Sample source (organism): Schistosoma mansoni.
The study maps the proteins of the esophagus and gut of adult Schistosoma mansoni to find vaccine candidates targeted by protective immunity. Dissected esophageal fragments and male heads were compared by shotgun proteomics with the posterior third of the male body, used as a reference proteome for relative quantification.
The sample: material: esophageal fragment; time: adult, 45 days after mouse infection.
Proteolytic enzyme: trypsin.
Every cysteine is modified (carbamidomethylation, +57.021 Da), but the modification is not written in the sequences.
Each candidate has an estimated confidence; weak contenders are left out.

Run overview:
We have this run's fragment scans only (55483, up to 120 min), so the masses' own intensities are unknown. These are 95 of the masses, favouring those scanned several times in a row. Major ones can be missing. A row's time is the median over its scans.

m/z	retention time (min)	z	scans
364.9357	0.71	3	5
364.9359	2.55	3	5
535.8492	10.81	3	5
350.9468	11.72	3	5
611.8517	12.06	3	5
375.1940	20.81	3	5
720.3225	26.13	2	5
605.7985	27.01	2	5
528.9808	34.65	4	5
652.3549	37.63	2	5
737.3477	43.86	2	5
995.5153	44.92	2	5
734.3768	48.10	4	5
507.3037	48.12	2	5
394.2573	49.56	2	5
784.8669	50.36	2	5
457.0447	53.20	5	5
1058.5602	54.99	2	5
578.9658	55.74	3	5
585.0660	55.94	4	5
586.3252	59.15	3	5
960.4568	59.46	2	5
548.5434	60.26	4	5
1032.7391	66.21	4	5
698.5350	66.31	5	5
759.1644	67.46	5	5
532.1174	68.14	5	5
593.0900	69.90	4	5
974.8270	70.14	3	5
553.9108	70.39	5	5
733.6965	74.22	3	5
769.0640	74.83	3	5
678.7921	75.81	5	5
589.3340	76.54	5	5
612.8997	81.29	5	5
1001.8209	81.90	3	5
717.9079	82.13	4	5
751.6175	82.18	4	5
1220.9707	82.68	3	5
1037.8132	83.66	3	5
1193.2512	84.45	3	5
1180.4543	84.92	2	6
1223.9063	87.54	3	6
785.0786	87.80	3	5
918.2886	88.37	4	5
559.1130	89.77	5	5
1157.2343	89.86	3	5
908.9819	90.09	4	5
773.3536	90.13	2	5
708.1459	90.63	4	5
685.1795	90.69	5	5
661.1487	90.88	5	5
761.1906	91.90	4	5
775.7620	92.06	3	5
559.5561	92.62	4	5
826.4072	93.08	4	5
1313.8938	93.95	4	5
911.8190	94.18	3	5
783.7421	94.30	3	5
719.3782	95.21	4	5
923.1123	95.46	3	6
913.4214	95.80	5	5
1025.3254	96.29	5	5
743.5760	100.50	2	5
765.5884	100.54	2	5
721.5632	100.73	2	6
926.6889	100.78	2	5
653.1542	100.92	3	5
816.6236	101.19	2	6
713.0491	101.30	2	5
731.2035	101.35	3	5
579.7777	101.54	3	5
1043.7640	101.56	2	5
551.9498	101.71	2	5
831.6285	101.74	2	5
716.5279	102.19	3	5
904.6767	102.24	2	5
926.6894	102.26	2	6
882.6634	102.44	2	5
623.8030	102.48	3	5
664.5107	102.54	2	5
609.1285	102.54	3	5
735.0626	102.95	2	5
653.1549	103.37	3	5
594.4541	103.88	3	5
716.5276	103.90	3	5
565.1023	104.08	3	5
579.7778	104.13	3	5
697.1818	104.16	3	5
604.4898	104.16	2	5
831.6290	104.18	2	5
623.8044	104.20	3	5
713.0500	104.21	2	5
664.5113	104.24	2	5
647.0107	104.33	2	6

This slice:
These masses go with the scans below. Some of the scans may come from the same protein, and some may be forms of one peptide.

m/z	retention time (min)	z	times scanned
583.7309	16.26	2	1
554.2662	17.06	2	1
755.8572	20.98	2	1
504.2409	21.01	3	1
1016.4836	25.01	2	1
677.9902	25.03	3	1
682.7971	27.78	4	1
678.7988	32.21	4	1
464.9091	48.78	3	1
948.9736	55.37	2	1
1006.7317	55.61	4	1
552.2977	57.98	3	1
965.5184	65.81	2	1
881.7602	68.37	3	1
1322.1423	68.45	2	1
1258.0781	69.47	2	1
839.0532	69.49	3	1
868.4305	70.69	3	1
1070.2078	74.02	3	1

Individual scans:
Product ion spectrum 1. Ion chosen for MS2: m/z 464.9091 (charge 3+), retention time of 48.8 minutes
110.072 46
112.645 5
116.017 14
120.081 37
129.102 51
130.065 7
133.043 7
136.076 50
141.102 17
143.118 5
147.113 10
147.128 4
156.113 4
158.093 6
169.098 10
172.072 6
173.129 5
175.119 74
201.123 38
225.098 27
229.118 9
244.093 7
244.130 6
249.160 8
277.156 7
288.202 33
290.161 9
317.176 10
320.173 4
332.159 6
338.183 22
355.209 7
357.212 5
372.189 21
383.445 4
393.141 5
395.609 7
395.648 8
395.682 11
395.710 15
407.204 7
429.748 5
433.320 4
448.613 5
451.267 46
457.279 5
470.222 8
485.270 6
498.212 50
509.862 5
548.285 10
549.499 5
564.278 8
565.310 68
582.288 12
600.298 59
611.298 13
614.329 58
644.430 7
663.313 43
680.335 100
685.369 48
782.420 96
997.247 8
Peak annotations:
175.119 y1 +R
451.267 y3 +LY
614.329 y4 +Y
685.369 y5 +A
782.420 y6 +P
225.098 b2 +HS
338.183 b3 +I
498.212 b4 +C
611.298 b5 +I
158.093 y1-NH3
320.173 b3-H2O
470.222 a4
141.102 internal PA-CO
169.098 internal PA
173.129 internal SI-CO
201.123 internal SI
249.160 internal YL-CO
277.156 internal YL
332.159 internal PAY
110.072 Imm-H
133.043 Imm-C(cam)
136.076 Imm-Y
Peptide matches:
1. HSICIPAYLYR [0.98]
From: Agenet-like domain-containing protein (A0A3Q0KGB7)

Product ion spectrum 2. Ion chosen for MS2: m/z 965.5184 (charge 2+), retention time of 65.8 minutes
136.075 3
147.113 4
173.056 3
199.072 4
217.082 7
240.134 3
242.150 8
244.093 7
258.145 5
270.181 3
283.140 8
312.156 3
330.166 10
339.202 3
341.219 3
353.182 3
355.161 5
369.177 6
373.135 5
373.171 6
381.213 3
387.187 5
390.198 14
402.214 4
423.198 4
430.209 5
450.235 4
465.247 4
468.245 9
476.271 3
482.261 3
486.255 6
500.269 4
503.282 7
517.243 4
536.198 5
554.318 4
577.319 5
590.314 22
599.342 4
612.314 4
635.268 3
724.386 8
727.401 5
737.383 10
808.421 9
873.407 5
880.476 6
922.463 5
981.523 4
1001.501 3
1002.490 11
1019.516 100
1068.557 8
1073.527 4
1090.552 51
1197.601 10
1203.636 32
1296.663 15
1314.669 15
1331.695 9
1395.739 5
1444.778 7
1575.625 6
Peak annotations:
147.113 y1 +K
390.198 y3 +NE
503.282 y4 +I
590.314 y5 +S
737.383 y6 +F
808.421 y7 +A
922.463 y8 +N
1019.516 y9 +P
1090.552 y10 +A
1203.636 y11 +L
1331.695 y12 +Q
1444.778 y13 +L
270.181 b3 +VGL
486.255 b5 +SE
599.342 b6 +L
727.401 b7 +Q
258.145 y2-H2O
373.171 y3-NH3
1001.501 y9-H2O
1002.490 y9-NH3
1073.527 y10-NH3
1314.669 y12-NH3
339.202 b4-H2O
468.245 b5-H2O
199.072 internal SE-H2O
217.082 internal SE
242.150 internal LQ
283.140 internal APN
312.156 internal LSE-H2O
330.166 internal LSE
387.187 internal GLSE
430.209 internal PNAF
517.243 internal PNAFS
Peptide matches:
1. VGLSELQLAPNAFSINEK [0.99]
From: Agenet-like domain-containing protein (A0A3Q0KGB7)
Apparently also in the isolation window: DGAEYVVESTGVFTTIDK [z=2] - b2 173.056, b3 244.093, b4 373.135, y4 476.271, b5 536.198, y5 577.319, b6 635.268, y6 724.386, y8 880.476, y9 981.523, y10 1068.557, y11 1197.601, y12 1296.663, y13 1395.739

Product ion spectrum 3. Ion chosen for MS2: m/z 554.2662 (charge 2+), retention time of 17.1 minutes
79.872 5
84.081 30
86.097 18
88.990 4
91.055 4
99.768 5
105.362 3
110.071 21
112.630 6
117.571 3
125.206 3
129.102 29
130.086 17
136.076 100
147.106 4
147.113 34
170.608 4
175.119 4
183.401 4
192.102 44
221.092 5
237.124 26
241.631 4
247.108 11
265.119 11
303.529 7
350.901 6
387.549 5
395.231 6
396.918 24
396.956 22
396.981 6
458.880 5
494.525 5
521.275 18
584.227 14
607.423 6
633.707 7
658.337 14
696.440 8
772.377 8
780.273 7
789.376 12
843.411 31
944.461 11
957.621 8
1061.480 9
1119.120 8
Peak annotations:
147.113 y1 +K
521.275 y4 +CTI
658.337 y5 +H
772.377 y6 +N
843.411 y7 +A
944.461 y8 +T
265.119 b2 +YT
129.102 y1-H2O
130.086 y1-NH3
247.108 b2-H2O
237.124 a2
84.081 Imm-K-NH3
86.097 Imm-L/I
110.071 Imm-H
136.076 Imm-Y
Peptide matches:
1. YTANHCTIK [0.99]
From: Agenet-like domain-containing protein (A0A3Q0KGB7)

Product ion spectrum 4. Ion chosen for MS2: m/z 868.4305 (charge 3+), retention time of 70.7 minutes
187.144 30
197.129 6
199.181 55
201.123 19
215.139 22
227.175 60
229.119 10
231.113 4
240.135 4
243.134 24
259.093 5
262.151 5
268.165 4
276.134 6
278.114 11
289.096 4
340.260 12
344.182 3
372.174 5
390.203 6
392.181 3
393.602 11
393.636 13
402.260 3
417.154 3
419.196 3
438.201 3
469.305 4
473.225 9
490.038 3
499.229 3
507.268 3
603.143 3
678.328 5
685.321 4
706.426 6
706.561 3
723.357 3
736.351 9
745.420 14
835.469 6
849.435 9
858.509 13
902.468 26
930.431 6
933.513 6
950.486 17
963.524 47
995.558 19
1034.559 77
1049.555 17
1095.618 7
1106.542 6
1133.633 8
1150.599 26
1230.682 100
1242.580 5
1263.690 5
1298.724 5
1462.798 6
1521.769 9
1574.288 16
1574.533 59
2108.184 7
Peak annotations:
402.260 y3 +ARR
902.468 y7
930.431 y15++
227.175 b2 +LL
340.260 b3 +L
469.305 b4 +E
678.328 y11-H2O++
199.181 a2
Peptide matches:
1. LLLEFQADNWNELDELEEARR [0.90]
From: Agenet-like domain-containing protein (A0A3Q0KGB7)
Apparently also in the isolation window: TIEELTVTITEMEVK [z=2] - b2 215.139, b3 344.182, b4 473.225, y6 736.351, y7 849.435, y8 950.486, y9 1049.555, y10 1150.599, y11 1263.690, y13 1521.769

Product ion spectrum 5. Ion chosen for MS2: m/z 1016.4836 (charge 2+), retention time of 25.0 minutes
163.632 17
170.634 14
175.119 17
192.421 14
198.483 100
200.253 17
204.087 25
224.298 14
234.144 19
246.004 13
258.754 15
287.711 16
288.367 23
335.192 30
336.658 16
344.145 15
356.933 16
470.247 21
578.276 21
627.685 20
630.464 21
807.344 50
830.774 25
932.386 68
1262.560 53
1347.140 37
Peak annotations:
234.144 y2 +SK
335.192 y3 +T
578.276 y5 +DQ
807.344 y7 +ND
1262.560 y12
344.145 internal DDL
Peptide matches:
1. AIKNDDLGANNVNDDQTSK [0.90]
From: Agenet-like domain-containing protein (A0A3Q0KGB7)

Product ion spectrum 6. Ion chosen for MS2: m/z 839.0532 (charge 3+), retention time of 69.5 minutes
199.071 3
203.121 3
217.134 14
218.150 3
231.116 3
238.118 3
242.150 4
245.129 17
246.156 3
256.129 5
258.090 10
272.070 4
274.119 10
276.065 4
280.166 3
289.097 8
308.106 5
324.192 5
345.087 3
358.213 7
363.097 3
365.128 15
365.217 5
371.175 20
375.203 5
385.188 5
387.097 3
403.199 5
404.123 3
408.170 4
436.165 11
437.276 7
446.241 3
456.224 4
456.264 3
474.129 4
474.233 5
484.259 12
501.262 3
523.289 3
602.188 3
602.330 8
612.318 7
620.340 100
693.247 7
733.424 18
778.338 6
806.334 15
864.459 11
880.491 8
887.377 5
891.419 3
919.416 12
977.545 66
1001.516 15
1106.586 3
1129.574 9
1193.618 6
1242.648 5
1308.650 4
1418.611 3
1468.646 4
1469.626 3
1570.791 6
Peak annotations:
218.150 y2 +AK
365.217 y3 +F
523.289 y5 +GT
620.340 y6 +P
733.424 y7 +L
880.491 y8 +F
977.545 y9 +P
1106.586 y10 +E
1193.618 y11 +S
1308.650 y12 +D
308.106 b2 +FC
365.128 b3 +G
436.165 b4 +A
693.247 b6 +PC
806.334 b7 +L
919.416 b8 +I
602.330 y6-H2O
358.213 y7-H2O++
408.170 a4
778.338 a7
891.419 a8
217.134 internal PF-CO
238.118 internal PGT-H2O
242.150 internal IQ
245.129 internal PF
256.129 internal PGT
258.090 internal PC
276.065 internal CD
289.097 internal QC
345.087 internal CDS-H2O
363.097 internal CDS
371.175 internal PCL
403.199 internal PGTF
404.123 internal QCD
474.233 internal PGTFA
484.259 internal PCLI
612.318 internal PCLIQ
Peptide matches:
1. FCGAPCLIQCDSEPFLPGTFAK [0.99]
From: Agenet-like domain-containing protein (A0A3Q0KGB7)

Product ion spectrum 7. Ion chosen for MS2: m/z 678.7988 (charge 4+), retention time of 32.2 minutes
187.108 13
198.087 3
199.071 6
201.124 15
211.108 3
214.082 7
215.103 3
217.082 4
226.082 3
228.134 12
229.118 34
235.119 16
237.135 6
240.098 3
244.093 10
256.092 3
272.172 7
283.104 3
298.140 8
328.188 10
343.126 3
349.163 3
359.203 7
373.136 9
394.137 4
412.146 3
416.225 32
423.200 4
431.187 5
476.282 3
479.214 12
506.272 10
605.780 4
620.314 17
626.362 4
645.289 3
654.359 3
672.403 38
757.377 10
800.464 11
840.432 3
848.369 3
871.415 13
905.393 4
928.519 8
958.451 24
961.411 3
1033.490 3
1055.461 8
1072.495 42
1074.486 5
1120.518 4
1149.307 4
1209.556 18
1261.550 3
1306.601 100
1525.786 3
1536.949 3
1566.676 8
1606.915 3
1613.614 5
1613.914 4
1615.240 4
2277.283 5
Peak annotations:
272.172 y2 +PR
359.203 y3 +S
506.272 y4 +F
620.314 y5 +N
757.377 y6 +H
871.415 y7 +N
958.451 y8 +S
1072.495 y9 +N
1209.556 y10 +H
1306.601 y11 +P
1566.676 y13 +EM
848.369 y14++ +E
905.393 y15++ +N
229.118 b2 +LD
328.188 b3 +V
1055.461 y9-NH3
645.289 y11-NH3++
961.411 y16-NH3++
211.108 b2-H2O
201.124 a2
187.108 internal DV-CO
199.071 internal SE-H2O
215.103 internal DV
217.082 internal SE
226.082 internal EN-H2O
228.134 internal VQ
235.119 internal PH
244.093 internal EN
349.163 internal PHN
373.136 internal ENE
Peptide matches:
1. LDVQSGSSENEEMPHNSNHNFSPR [0.99]
From: Agenet-like domain-containing protein (A0A3Q0KGB7)

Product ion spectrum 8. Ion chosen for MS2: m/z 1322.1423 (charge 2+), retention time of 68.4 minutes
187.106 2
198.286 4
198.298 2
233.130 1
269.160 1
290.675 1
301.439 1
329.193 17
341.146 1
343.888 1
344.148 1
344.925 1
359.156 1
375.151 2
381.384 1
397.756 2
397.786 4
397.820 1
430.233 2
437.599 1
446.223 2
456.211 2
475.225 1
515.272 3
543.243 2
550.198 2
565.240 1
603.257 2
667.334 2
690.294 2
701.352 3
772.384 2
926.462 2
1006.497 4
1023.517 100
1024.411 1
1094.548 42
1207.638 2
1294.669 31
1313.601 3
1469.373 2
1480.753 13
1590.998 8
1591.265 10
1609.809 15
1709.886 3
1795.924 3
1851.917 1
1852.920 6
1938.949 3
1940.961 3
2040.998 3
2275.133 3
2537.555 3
Peak annotations:
329.193 y3 +PGR
515.272 y4 +W
701.352 y5 +W
772.384 y6 +A
926.462 y8 +PG
1023.517 y9 +P
1094.548 y10 +A
1207.638 y11 +I
1294.669 y12 +S
1480.753 y14 +SV
1609.809 y15 +E
1795.924 y17 +SV
1852.920 y18 +G
2040.998 y20 +TS
375.151 b4
603.257 b6 +VE
1006.497 y9-NH3
456.211 b5-H2O
187.106 internal SV
Peptide matches:
1. STADVETSGSVESVSIAPPGAWWPGR [0.98]
From: Agenet-like domain-containing protein (A0A3Q0KGB7)

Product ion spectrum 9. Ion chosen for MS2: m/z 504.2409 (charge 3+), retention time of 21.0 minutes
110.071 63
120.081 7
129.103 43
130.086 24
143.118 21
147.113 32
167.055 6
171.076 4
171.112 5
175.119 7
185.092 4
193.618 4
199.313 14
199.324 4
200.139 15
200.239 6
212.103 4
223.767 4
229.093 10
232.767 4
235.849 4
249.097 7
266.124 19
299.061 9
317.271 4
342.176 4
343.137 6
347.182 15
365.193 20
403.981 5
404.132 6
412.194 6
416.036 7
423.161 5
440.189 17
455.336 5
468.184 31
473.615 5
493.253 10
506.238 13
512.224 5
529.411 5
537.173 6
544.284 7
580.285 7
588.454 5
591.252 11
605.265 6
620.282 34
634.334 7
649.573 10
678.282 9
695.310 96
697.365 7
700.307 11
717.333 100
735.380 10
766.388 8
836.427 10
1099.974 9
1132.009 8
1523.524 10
Peak annotations:
147.113 y1 +K
506.238 y4 +NNM
620.282 y5 +N
717.333 y6 +P
365.193 b3 +NIH
493.253 b4 +Q
580.285 b5 +S
695.310 b6 +D
129.103 y1-H2O
130.086 y1-NH3
700.307 y6-NH3
347.182 b3-H2O
678.282 b6-NH3
200.139 a2
212.103 internal PN
229.093 internal NN
266.124 internal HQ
343.137 internal NNN
440.189 internal PNNN
468.184 internal HQSD
110.071 Imm-H
Peptide matches:
1. NIHQSDVPNNNMK [0.99]
From: Agenet-like domain-containing protein (A0A3Q0KGB7)

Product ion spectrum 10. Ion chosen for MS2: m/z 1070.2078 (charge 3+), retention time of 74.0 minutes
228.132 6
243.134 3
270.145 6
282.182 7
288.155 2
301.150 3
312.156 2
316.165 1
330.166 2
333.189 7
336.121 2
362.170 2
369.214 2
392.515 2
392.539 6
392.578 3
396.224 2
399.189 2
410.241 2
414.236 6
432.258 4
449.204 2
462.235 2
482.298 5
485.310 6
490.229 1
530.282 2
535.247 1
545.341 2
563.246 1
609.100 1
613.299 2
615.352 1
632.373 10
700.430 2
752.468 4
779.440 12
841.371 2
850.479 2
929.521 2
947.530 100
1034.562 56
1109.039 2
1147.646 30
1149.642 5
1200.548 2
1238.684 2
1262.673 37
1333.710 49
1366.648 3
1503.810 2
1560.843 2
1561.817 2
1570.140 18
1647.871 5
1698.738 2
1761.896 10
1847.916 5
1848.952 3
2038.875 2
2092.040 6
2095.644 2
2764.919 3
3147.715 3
Peak annotations:
333.189 y3 +GTR
432.258 y4 +V
545.341 y5 +L
632.373 y6 +S
779.440 y7 +F
850.479 y8 +A
947.530 y9 +P
1034.562 y10 +S
1147.646 y11 +L
1262.673 y12 +D
1333.710 y13 +A
1503.810 y15 +GI
1560.843 y16 +G
1647.871 y17 +S
414.236 b4
316.165 y3-NH3
615.352 y6-NH3
929.521 y9-H2O
1109.039 y22-NH3++
282.182 b3-H2O
396.224 b4-H2O
301.150 internal SVN
336.121 internal DGY
369.214 internal LSPA
449.204 internal LDGY
Peptide matches:
1. LSVNLDGYLDDNKNSGGIADLSPAFSLVGTR [0.99]
From: Agenet-like domain-containing protein (A0A3Q0KGB7)

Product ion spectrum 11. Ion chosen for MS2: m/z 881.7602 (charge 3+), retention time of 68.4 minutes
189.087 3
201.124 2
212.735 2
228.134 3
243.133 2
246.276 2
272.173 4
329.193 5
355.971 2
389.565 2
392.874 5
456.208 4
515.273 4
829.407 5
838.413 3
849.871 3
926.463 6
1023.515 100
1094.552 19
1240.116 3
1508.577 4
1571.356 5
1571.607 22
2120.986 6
The same neutral mass as scan 8, at another charge and at about the same time. Recurring here: that scan's y3, y4, y8, y9 and y10.
Peak annotations:
329.193 y3 +PGR
515.273 y4 +W
829.407 y7 +GAW
926.463 y8 +P
1023.515 y9 +P
1094.552 y10 +A
189.087 b2 +ST
456.208 b5-H2O
201.124 internal SI
Peptide matches:
1. STADVETSGSVESVSIAPPGAWWPGR [0.90]
From: Agenet-like domain-containing protein (A0A3Q0KGB7)

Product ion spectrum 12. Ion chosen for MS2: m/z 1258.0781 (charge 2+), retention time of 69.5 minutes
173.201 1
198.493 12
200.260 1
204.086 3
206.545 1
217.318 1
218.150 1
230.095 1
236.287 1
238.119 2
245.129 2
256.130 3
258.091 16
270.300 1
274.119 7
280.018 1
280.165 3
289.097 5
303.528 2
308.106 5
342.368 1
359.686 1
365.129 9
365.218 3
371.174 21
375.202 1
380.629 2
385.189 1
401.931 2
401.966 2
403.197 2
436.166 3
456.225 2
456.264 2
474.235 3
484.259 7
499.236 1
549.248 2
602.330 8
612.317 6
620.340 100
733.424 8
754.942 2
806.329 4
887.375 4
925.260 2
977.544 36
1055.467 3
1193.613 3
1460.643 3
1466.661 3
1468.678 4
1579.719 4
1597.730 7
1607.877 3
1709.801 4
Same neutral mass as scan 6, at another charge and at about the same time. Recurring here: that scan's b4, b7, y2, y3, y6, y7, y9 and y11.
Peak annotations:
218.150 y2 +AK
365.218 y3 +F
620.340 y6 +PGT
733.424 y7 +L
977.544 y9 +PF
1193.613 y11 +SE
1468.678 y13 +CD
308.106 b2 +FC
365.129 b3 +G
436.166 b4 +A
806.329 b7 +PCL
602.330 y6-H2O
1579.719 y14-NH3
230.095 internal PC-CO
238.119 internal PGT-H2O
245.129 internal PF
256.130 internal PGT
258.091 internal PC
289.097 internal QC
371.174 internal PCL
403.197 internal PGTF
474.235 internal PGTFA
484.259 internal PCLI
612.317 internal PCLIQ
Peptide matches:
1. FCGAPCLIQCDSEPFLPGTFAK [0.99]
From: Agenet-like domain-containing protein (A0A3Q0KGB7)

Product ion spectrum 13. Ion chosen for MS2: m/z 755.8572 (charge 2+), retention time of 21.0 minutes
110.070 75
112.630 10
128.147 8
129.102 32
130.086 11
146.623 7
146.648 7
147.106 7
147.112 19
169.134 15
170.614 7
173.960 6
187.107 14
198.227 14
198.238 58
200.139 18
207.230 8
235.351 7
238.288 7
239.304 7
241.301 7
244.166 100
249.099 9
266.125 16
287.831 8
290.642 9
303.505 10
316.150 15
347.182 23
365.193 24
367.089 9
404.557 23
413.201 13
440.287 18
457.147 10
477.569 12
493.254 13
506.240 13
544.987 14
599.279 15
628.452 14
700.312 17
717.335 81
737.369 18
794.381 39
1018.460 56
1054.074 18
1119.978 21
Same neutral mass as scan 9, at another charge and at about the same time. Recurring here: scan 9's b3, b4, y1, y4 and y6.
Peak annotations:
147.112 y1 +K
506.240 y4 +NNM
717.335 y6 +PN
1018.460 y9 +SDV
365.193 b3 +NIH
493.254 b4 +Q
794.381 b7 +SDV
129.102 y1-H2O
130.086 y1-NH3
700.312 y6-NH3
347.182 b3-H2O
200.139 a2
266.125 internal HQ
110.070 Imm-H
Peptide matches:
1. NIHQSDVPNNNMK [0.90]
From: Agenet-like domain-containing protein (A0A3Q0KGB7)

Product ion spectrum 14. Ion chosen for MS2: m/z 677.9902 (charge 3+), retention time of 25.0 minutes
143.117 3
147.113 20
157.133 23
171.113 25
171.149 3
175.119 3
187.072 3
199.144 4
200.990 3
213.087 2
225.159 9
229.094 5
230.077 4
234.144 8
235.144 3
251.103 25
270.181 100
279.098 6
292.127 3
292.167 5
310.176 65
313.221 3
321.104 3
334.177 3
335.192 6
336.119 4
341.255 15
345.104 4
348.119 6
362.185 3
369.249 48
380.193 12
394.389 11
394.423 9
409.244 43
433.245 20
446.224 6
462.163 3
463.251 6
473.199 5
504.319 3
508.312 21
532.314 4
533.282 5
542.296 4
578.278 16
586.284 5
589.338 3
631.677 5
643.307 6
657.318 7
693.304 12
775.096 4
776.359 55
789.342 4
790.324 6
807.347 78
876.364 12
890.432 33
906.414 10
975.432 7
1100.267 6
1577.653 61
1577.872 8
The same neutral mass as scan 5, at another charge and at about the same time. Recurring here: that scan's y2, y3, y5 and y7.
Peak annotations:
147.113 y1 +K
234.144 y2 +S
335.192 y3 +T
463.251 y4 +Q
578.278 y5 +D
693.304 y6 +D
807.347 y7 +N
906.414 y8 +V
313.221 b3 +AIK
542.296 b5 +ND
657.318 b6 +D
446.224 y4-NH3
789.342 y7-H2O
790.324 y7-NH3
776.359 b15-H2O++
157.133 a2
345.104 internal NDD
473.199 internal KNDD
Peptide matches:
1. AIKNDDLGANNVNDDQTSK [0.99]
From: Agenet-like domain-containing protein (A0A3Q0KGB7)

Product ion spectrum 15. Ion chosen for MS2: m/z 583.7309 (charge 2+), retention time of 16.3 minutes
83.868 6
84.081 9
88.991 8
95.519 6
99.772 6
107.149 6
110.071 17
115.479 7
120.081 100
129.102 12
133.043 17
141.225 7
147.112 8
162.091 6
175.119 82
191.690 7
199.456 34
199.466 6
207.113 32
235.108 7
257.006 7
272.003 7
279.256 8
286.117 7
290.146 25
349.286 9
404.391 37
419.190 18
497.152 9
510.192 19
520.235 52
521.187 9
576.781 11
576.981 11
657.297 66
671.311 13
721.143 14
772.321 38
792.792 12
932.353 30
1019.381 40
Peak annotations:
175.119 y1 +R
290.146 y2 +D
419.190 y3 +E
520.235 y4 +T
657.297 y5 +H
772.321 y6 +D
932.353 y7 +C
1019.381 y8 +S
510.192 y8++
235.108 b2 +FS
207.113 a2
110.071 Imm-H
120.081 Imm-F
133.043 Imm-C(cam)
Peptide matches:
1. FSCDHTEDR [0.99]
From: Agenet-like domain-containing protein (A0A3Q0KGB7)

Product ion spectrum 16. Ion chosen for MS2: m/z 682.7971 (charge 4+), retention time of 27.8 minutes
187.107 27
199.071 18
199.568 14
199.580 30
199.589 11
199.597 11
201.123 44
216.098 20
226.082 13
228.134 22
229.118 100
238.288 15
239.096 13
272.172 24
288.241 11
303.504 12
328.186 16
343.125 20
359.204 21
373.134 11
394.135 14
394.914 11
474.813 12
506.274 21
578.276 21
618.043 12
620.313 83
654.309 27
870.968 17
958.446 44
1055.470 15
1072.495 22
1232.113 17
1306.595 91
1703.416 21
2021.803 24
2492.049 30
Compared with scan 7, this peptide measures about 15.99 Da heavier. Recurring here: that scan's b3, y2, y3, y4, y5, y8, y9 and y11.
Peak annotations:
272.172 y2 +PR
359.204 y3 +S
506.274 y4 +F
620.313 y5 +N
958.446 y8 +SNH
1072.495 y9 +N
1306.595 y11 +PH
229.118 b2 +LD
328.186 b3 +V
1055.470 y9-NH3
201.123 a2
216.098 internal QS
228.134 internal VQ
373.134 internal ENE
Peptide matches:
1. LDVQSGSSENEEM[+15.9949]PHNSNHNFSPR [0.90]
From: Agenet-like domain-containing protein (A0A3Q0KGB7)

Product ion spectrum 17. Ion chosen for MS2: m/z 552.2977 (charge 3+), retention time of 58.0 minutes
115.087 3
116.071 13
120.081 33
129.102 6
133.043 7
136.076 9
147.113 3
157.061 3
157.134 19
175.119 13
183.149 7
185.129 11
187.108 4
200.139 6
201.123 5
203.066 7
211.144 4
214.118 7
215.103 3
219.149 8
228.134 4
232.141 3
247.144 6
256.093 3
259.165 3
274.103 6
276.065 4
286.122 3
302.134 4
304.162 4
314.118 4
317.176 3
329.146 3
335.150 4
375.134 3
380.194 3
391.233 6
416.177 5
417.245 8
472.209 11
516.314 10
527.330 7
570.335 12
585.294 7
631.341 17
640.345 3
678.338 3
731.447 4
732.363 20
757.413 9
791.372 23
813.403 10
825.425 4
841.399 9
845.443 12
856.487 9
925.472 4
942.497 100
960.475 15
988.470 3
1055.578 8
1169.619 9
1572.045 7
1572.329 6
Peak annotations:
175.119 y1 +R
335.150 y2 +C
472.209 y3 +H
585.294 y4 +L
732.363 y5 +F
845.443 y6 +L
942.497 y7 +P
1055.578 y8 +L
1169.619 y9 +N
185.129 b2 +LA
925.472 y7-NH3
157.134 a2
183.149 internal LP-CO
187.108 internal DV-CO
200.139 internal NL-CO
203.066 internal SD
211.144 internal LP
214.118 internal VN
215.103 internal DV
228.134 internal NL
256.093 internal ASD-H2O
274.103 internal ASD
302.134 internal SDV
329.146 internal DVN
416.177 internal SDVN
120.081 Imm-F
133.043 Imm-C(cam)
Peptide matches:
1. LASDVNLPLFLHCR [0.99]
From: Deoxyribonuclease TATDN1 (G4V664)

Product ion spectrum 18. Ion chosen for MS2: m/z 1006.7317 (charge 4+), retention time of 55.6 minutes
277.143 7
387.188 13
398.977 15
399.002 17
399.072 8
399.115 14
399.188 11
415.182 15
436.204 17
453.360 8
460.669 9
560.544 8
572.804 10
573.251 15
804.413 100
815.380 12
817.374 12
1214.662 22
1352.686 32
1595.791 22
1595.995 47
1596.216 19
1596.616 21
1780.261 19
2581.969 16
Peak annotations:
436.204 y4
804.413 y8
1214.662 y12
573.251 b6
815.380 b8 +EL
387.188 internal TGDL
415.182 internal GDLE
Peptide matches:
1. GETGDLELSNSGELDVEDGDAPAIHCKPISIPATVSSDK [0.60]
2. other [0.40]
From: Agenet-like domain-containing protein (A0A3Q0KGB7), if the peptide is right

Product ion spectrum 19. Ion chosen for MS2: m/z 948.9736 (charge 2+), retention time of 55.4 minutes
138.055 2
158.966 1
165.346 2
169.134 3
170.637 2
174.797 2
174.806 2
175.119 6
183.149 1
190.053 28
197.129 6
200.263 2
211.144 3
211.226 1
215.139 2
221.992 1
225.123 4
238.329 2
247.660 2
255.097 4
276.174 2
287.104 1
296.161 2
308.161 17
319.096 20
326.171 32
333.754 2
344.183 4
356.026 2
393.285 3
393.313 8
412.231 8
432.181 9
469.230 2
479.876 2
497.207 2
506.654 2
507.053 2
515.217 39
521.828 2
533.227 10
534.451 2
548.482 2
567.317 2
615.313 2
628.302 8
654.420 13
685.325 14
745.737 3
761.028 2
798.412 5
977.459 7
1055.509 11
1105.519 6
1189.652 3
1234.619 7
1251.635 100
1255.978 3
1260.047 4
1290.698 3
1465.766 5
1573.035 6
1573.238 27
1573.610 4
Peak annotations:
412.231 y3 +HQK
628.302 y5 +SE
685.325 y6 +G
798.412 y7 +I
1055.509 y9 +EQ
1251.635 y11 +PV
1465.766 y13 +TI
190.053 b1 +[+42.0106]-M[+15.9949]
319.096 b2 +E
432.181 b3 +L
533.227 b4 +T
255.097 b2-CH4SO
469.230 b4-CH4SO
515.217 b4-H2O
169.134 internal PV-CO
183.149 internal IP-CO
197.129 internal PV
211.144 internal IP
215.139 internal LT
308.161 internal PVE-H2O
326.171 internal PVE
344.183 internal ELT
567.317 internal PVEQI
Peptide matches:
1. [+42.0106]-M[+15.9949]ELTIPVEQIGSEHQK [0.99]
From: Agenet-like domain-containing protein (A0A3Q0KGB7)

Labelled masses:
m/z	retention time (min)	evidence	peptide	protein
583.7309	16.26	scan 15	FSCDHTEDR	Agenet-like domain-containing protein (A0A3Q0KGB7)
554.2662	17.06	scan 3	YTANHCTIK	Agenet-like domain-containing protein (A0A3Q0KGB7)
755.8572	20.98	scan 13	NIHQSDVPNNNMK	Agenet-like domain-containing protein (A0A3Q0KGB7)
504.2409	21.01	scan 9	NIHQSDVPNNNMK	Agenet-like domain-containing protein (A0A3Q0KGB7)
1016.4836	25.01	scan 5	AIKNDDLGANNVNDDQTSK	Agenet-like domain-containing protein (A0A3Q0KGB7)
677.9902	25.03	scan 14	AIKNDDLGANNVNDDQTSK	Agenet-like domain-containing protein (A0A3Q0KGB7)
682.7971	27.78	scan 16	LDVQSGSSENEEM[+15.9949]PHNSNHNFSPR	Agenet-like domain-containing protein (A0A3Q0KGB7)
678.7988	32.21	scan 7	LDVQSGSSENEEMPHNSNHNFSPR	Agenet-like domain-containing protein (A0A3Q0KGB7)
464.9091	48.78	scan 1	HSICIPAYLYR	Agenet-like domain-containing protein (A0A3Q0KGB7)
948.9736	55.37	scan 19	[+42.0106]-M[+15.9949]ELTIPVEQIGSEHQK	Agenet-like domain-containing protein (A0A3Q0KGB7)
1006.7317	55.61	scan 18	GETGDLELSNSGELDVEDGDAPAIHCKPISIPATVSSDK (uncertain)	Agenet-like domain-containing protein (A0A3Q0KGB7), if the peptide is right
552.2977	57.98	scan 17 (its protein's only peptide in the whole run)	LASDVNLPLFLHCR	Deoxyribonuclease TATDN1 (G4V664) (rests on one peptide)
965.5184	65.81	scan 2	VGLSELQLAPNAFSINEK	Agenet-like domain-containing protein (A0A3Q0KGB7)
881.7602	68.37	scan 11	STADVETSGSVESVSIAPPGAWWPGR	Agenet-like domain-containing protein (A0A3Q0KGB7)
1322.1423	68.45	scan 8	STADVETSGSVESVSIAPPGAWWPGR	Agenet-like domain-containing protein (A0A3Q0KGB7)
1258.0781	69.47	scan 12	FCGAPCLIQCDSEPFLPGTFAK	Agenet-like domain-containing protein (A0A3Q0KGB7)
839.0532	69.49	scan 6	FCGAPCLIQCDSEPFLPGTFAK	Agenet-like domain-containing protein (A0A3Q0KGB7)
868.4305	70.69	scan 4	LLLEFQADNWNELDELEEARR	Agenet-like domain-containing protein (A0A3Q0KGB7)
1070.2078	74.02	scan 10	LSVNLDGYLDDNKNSGGIADLSPAFSLVGTR	Agenet-like domain-containing protein (A0A3Q0KGB7)

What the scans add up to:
- Scans 1, 2, 3, 4, 5, 6, 7, 8, 9, 10, 11, 12, 13, 14, 15, 16 and 19: 12 peptides of Agenet-like domain-containing protein (A0A3Q0KGB7). These scans cover residues 1-16, 33-83, 100-125, 188-196, 226-236, 250-271, 583-613, 621-641, 719-731 and 763-781 of its 799 residues. Scan 18 may belong here too.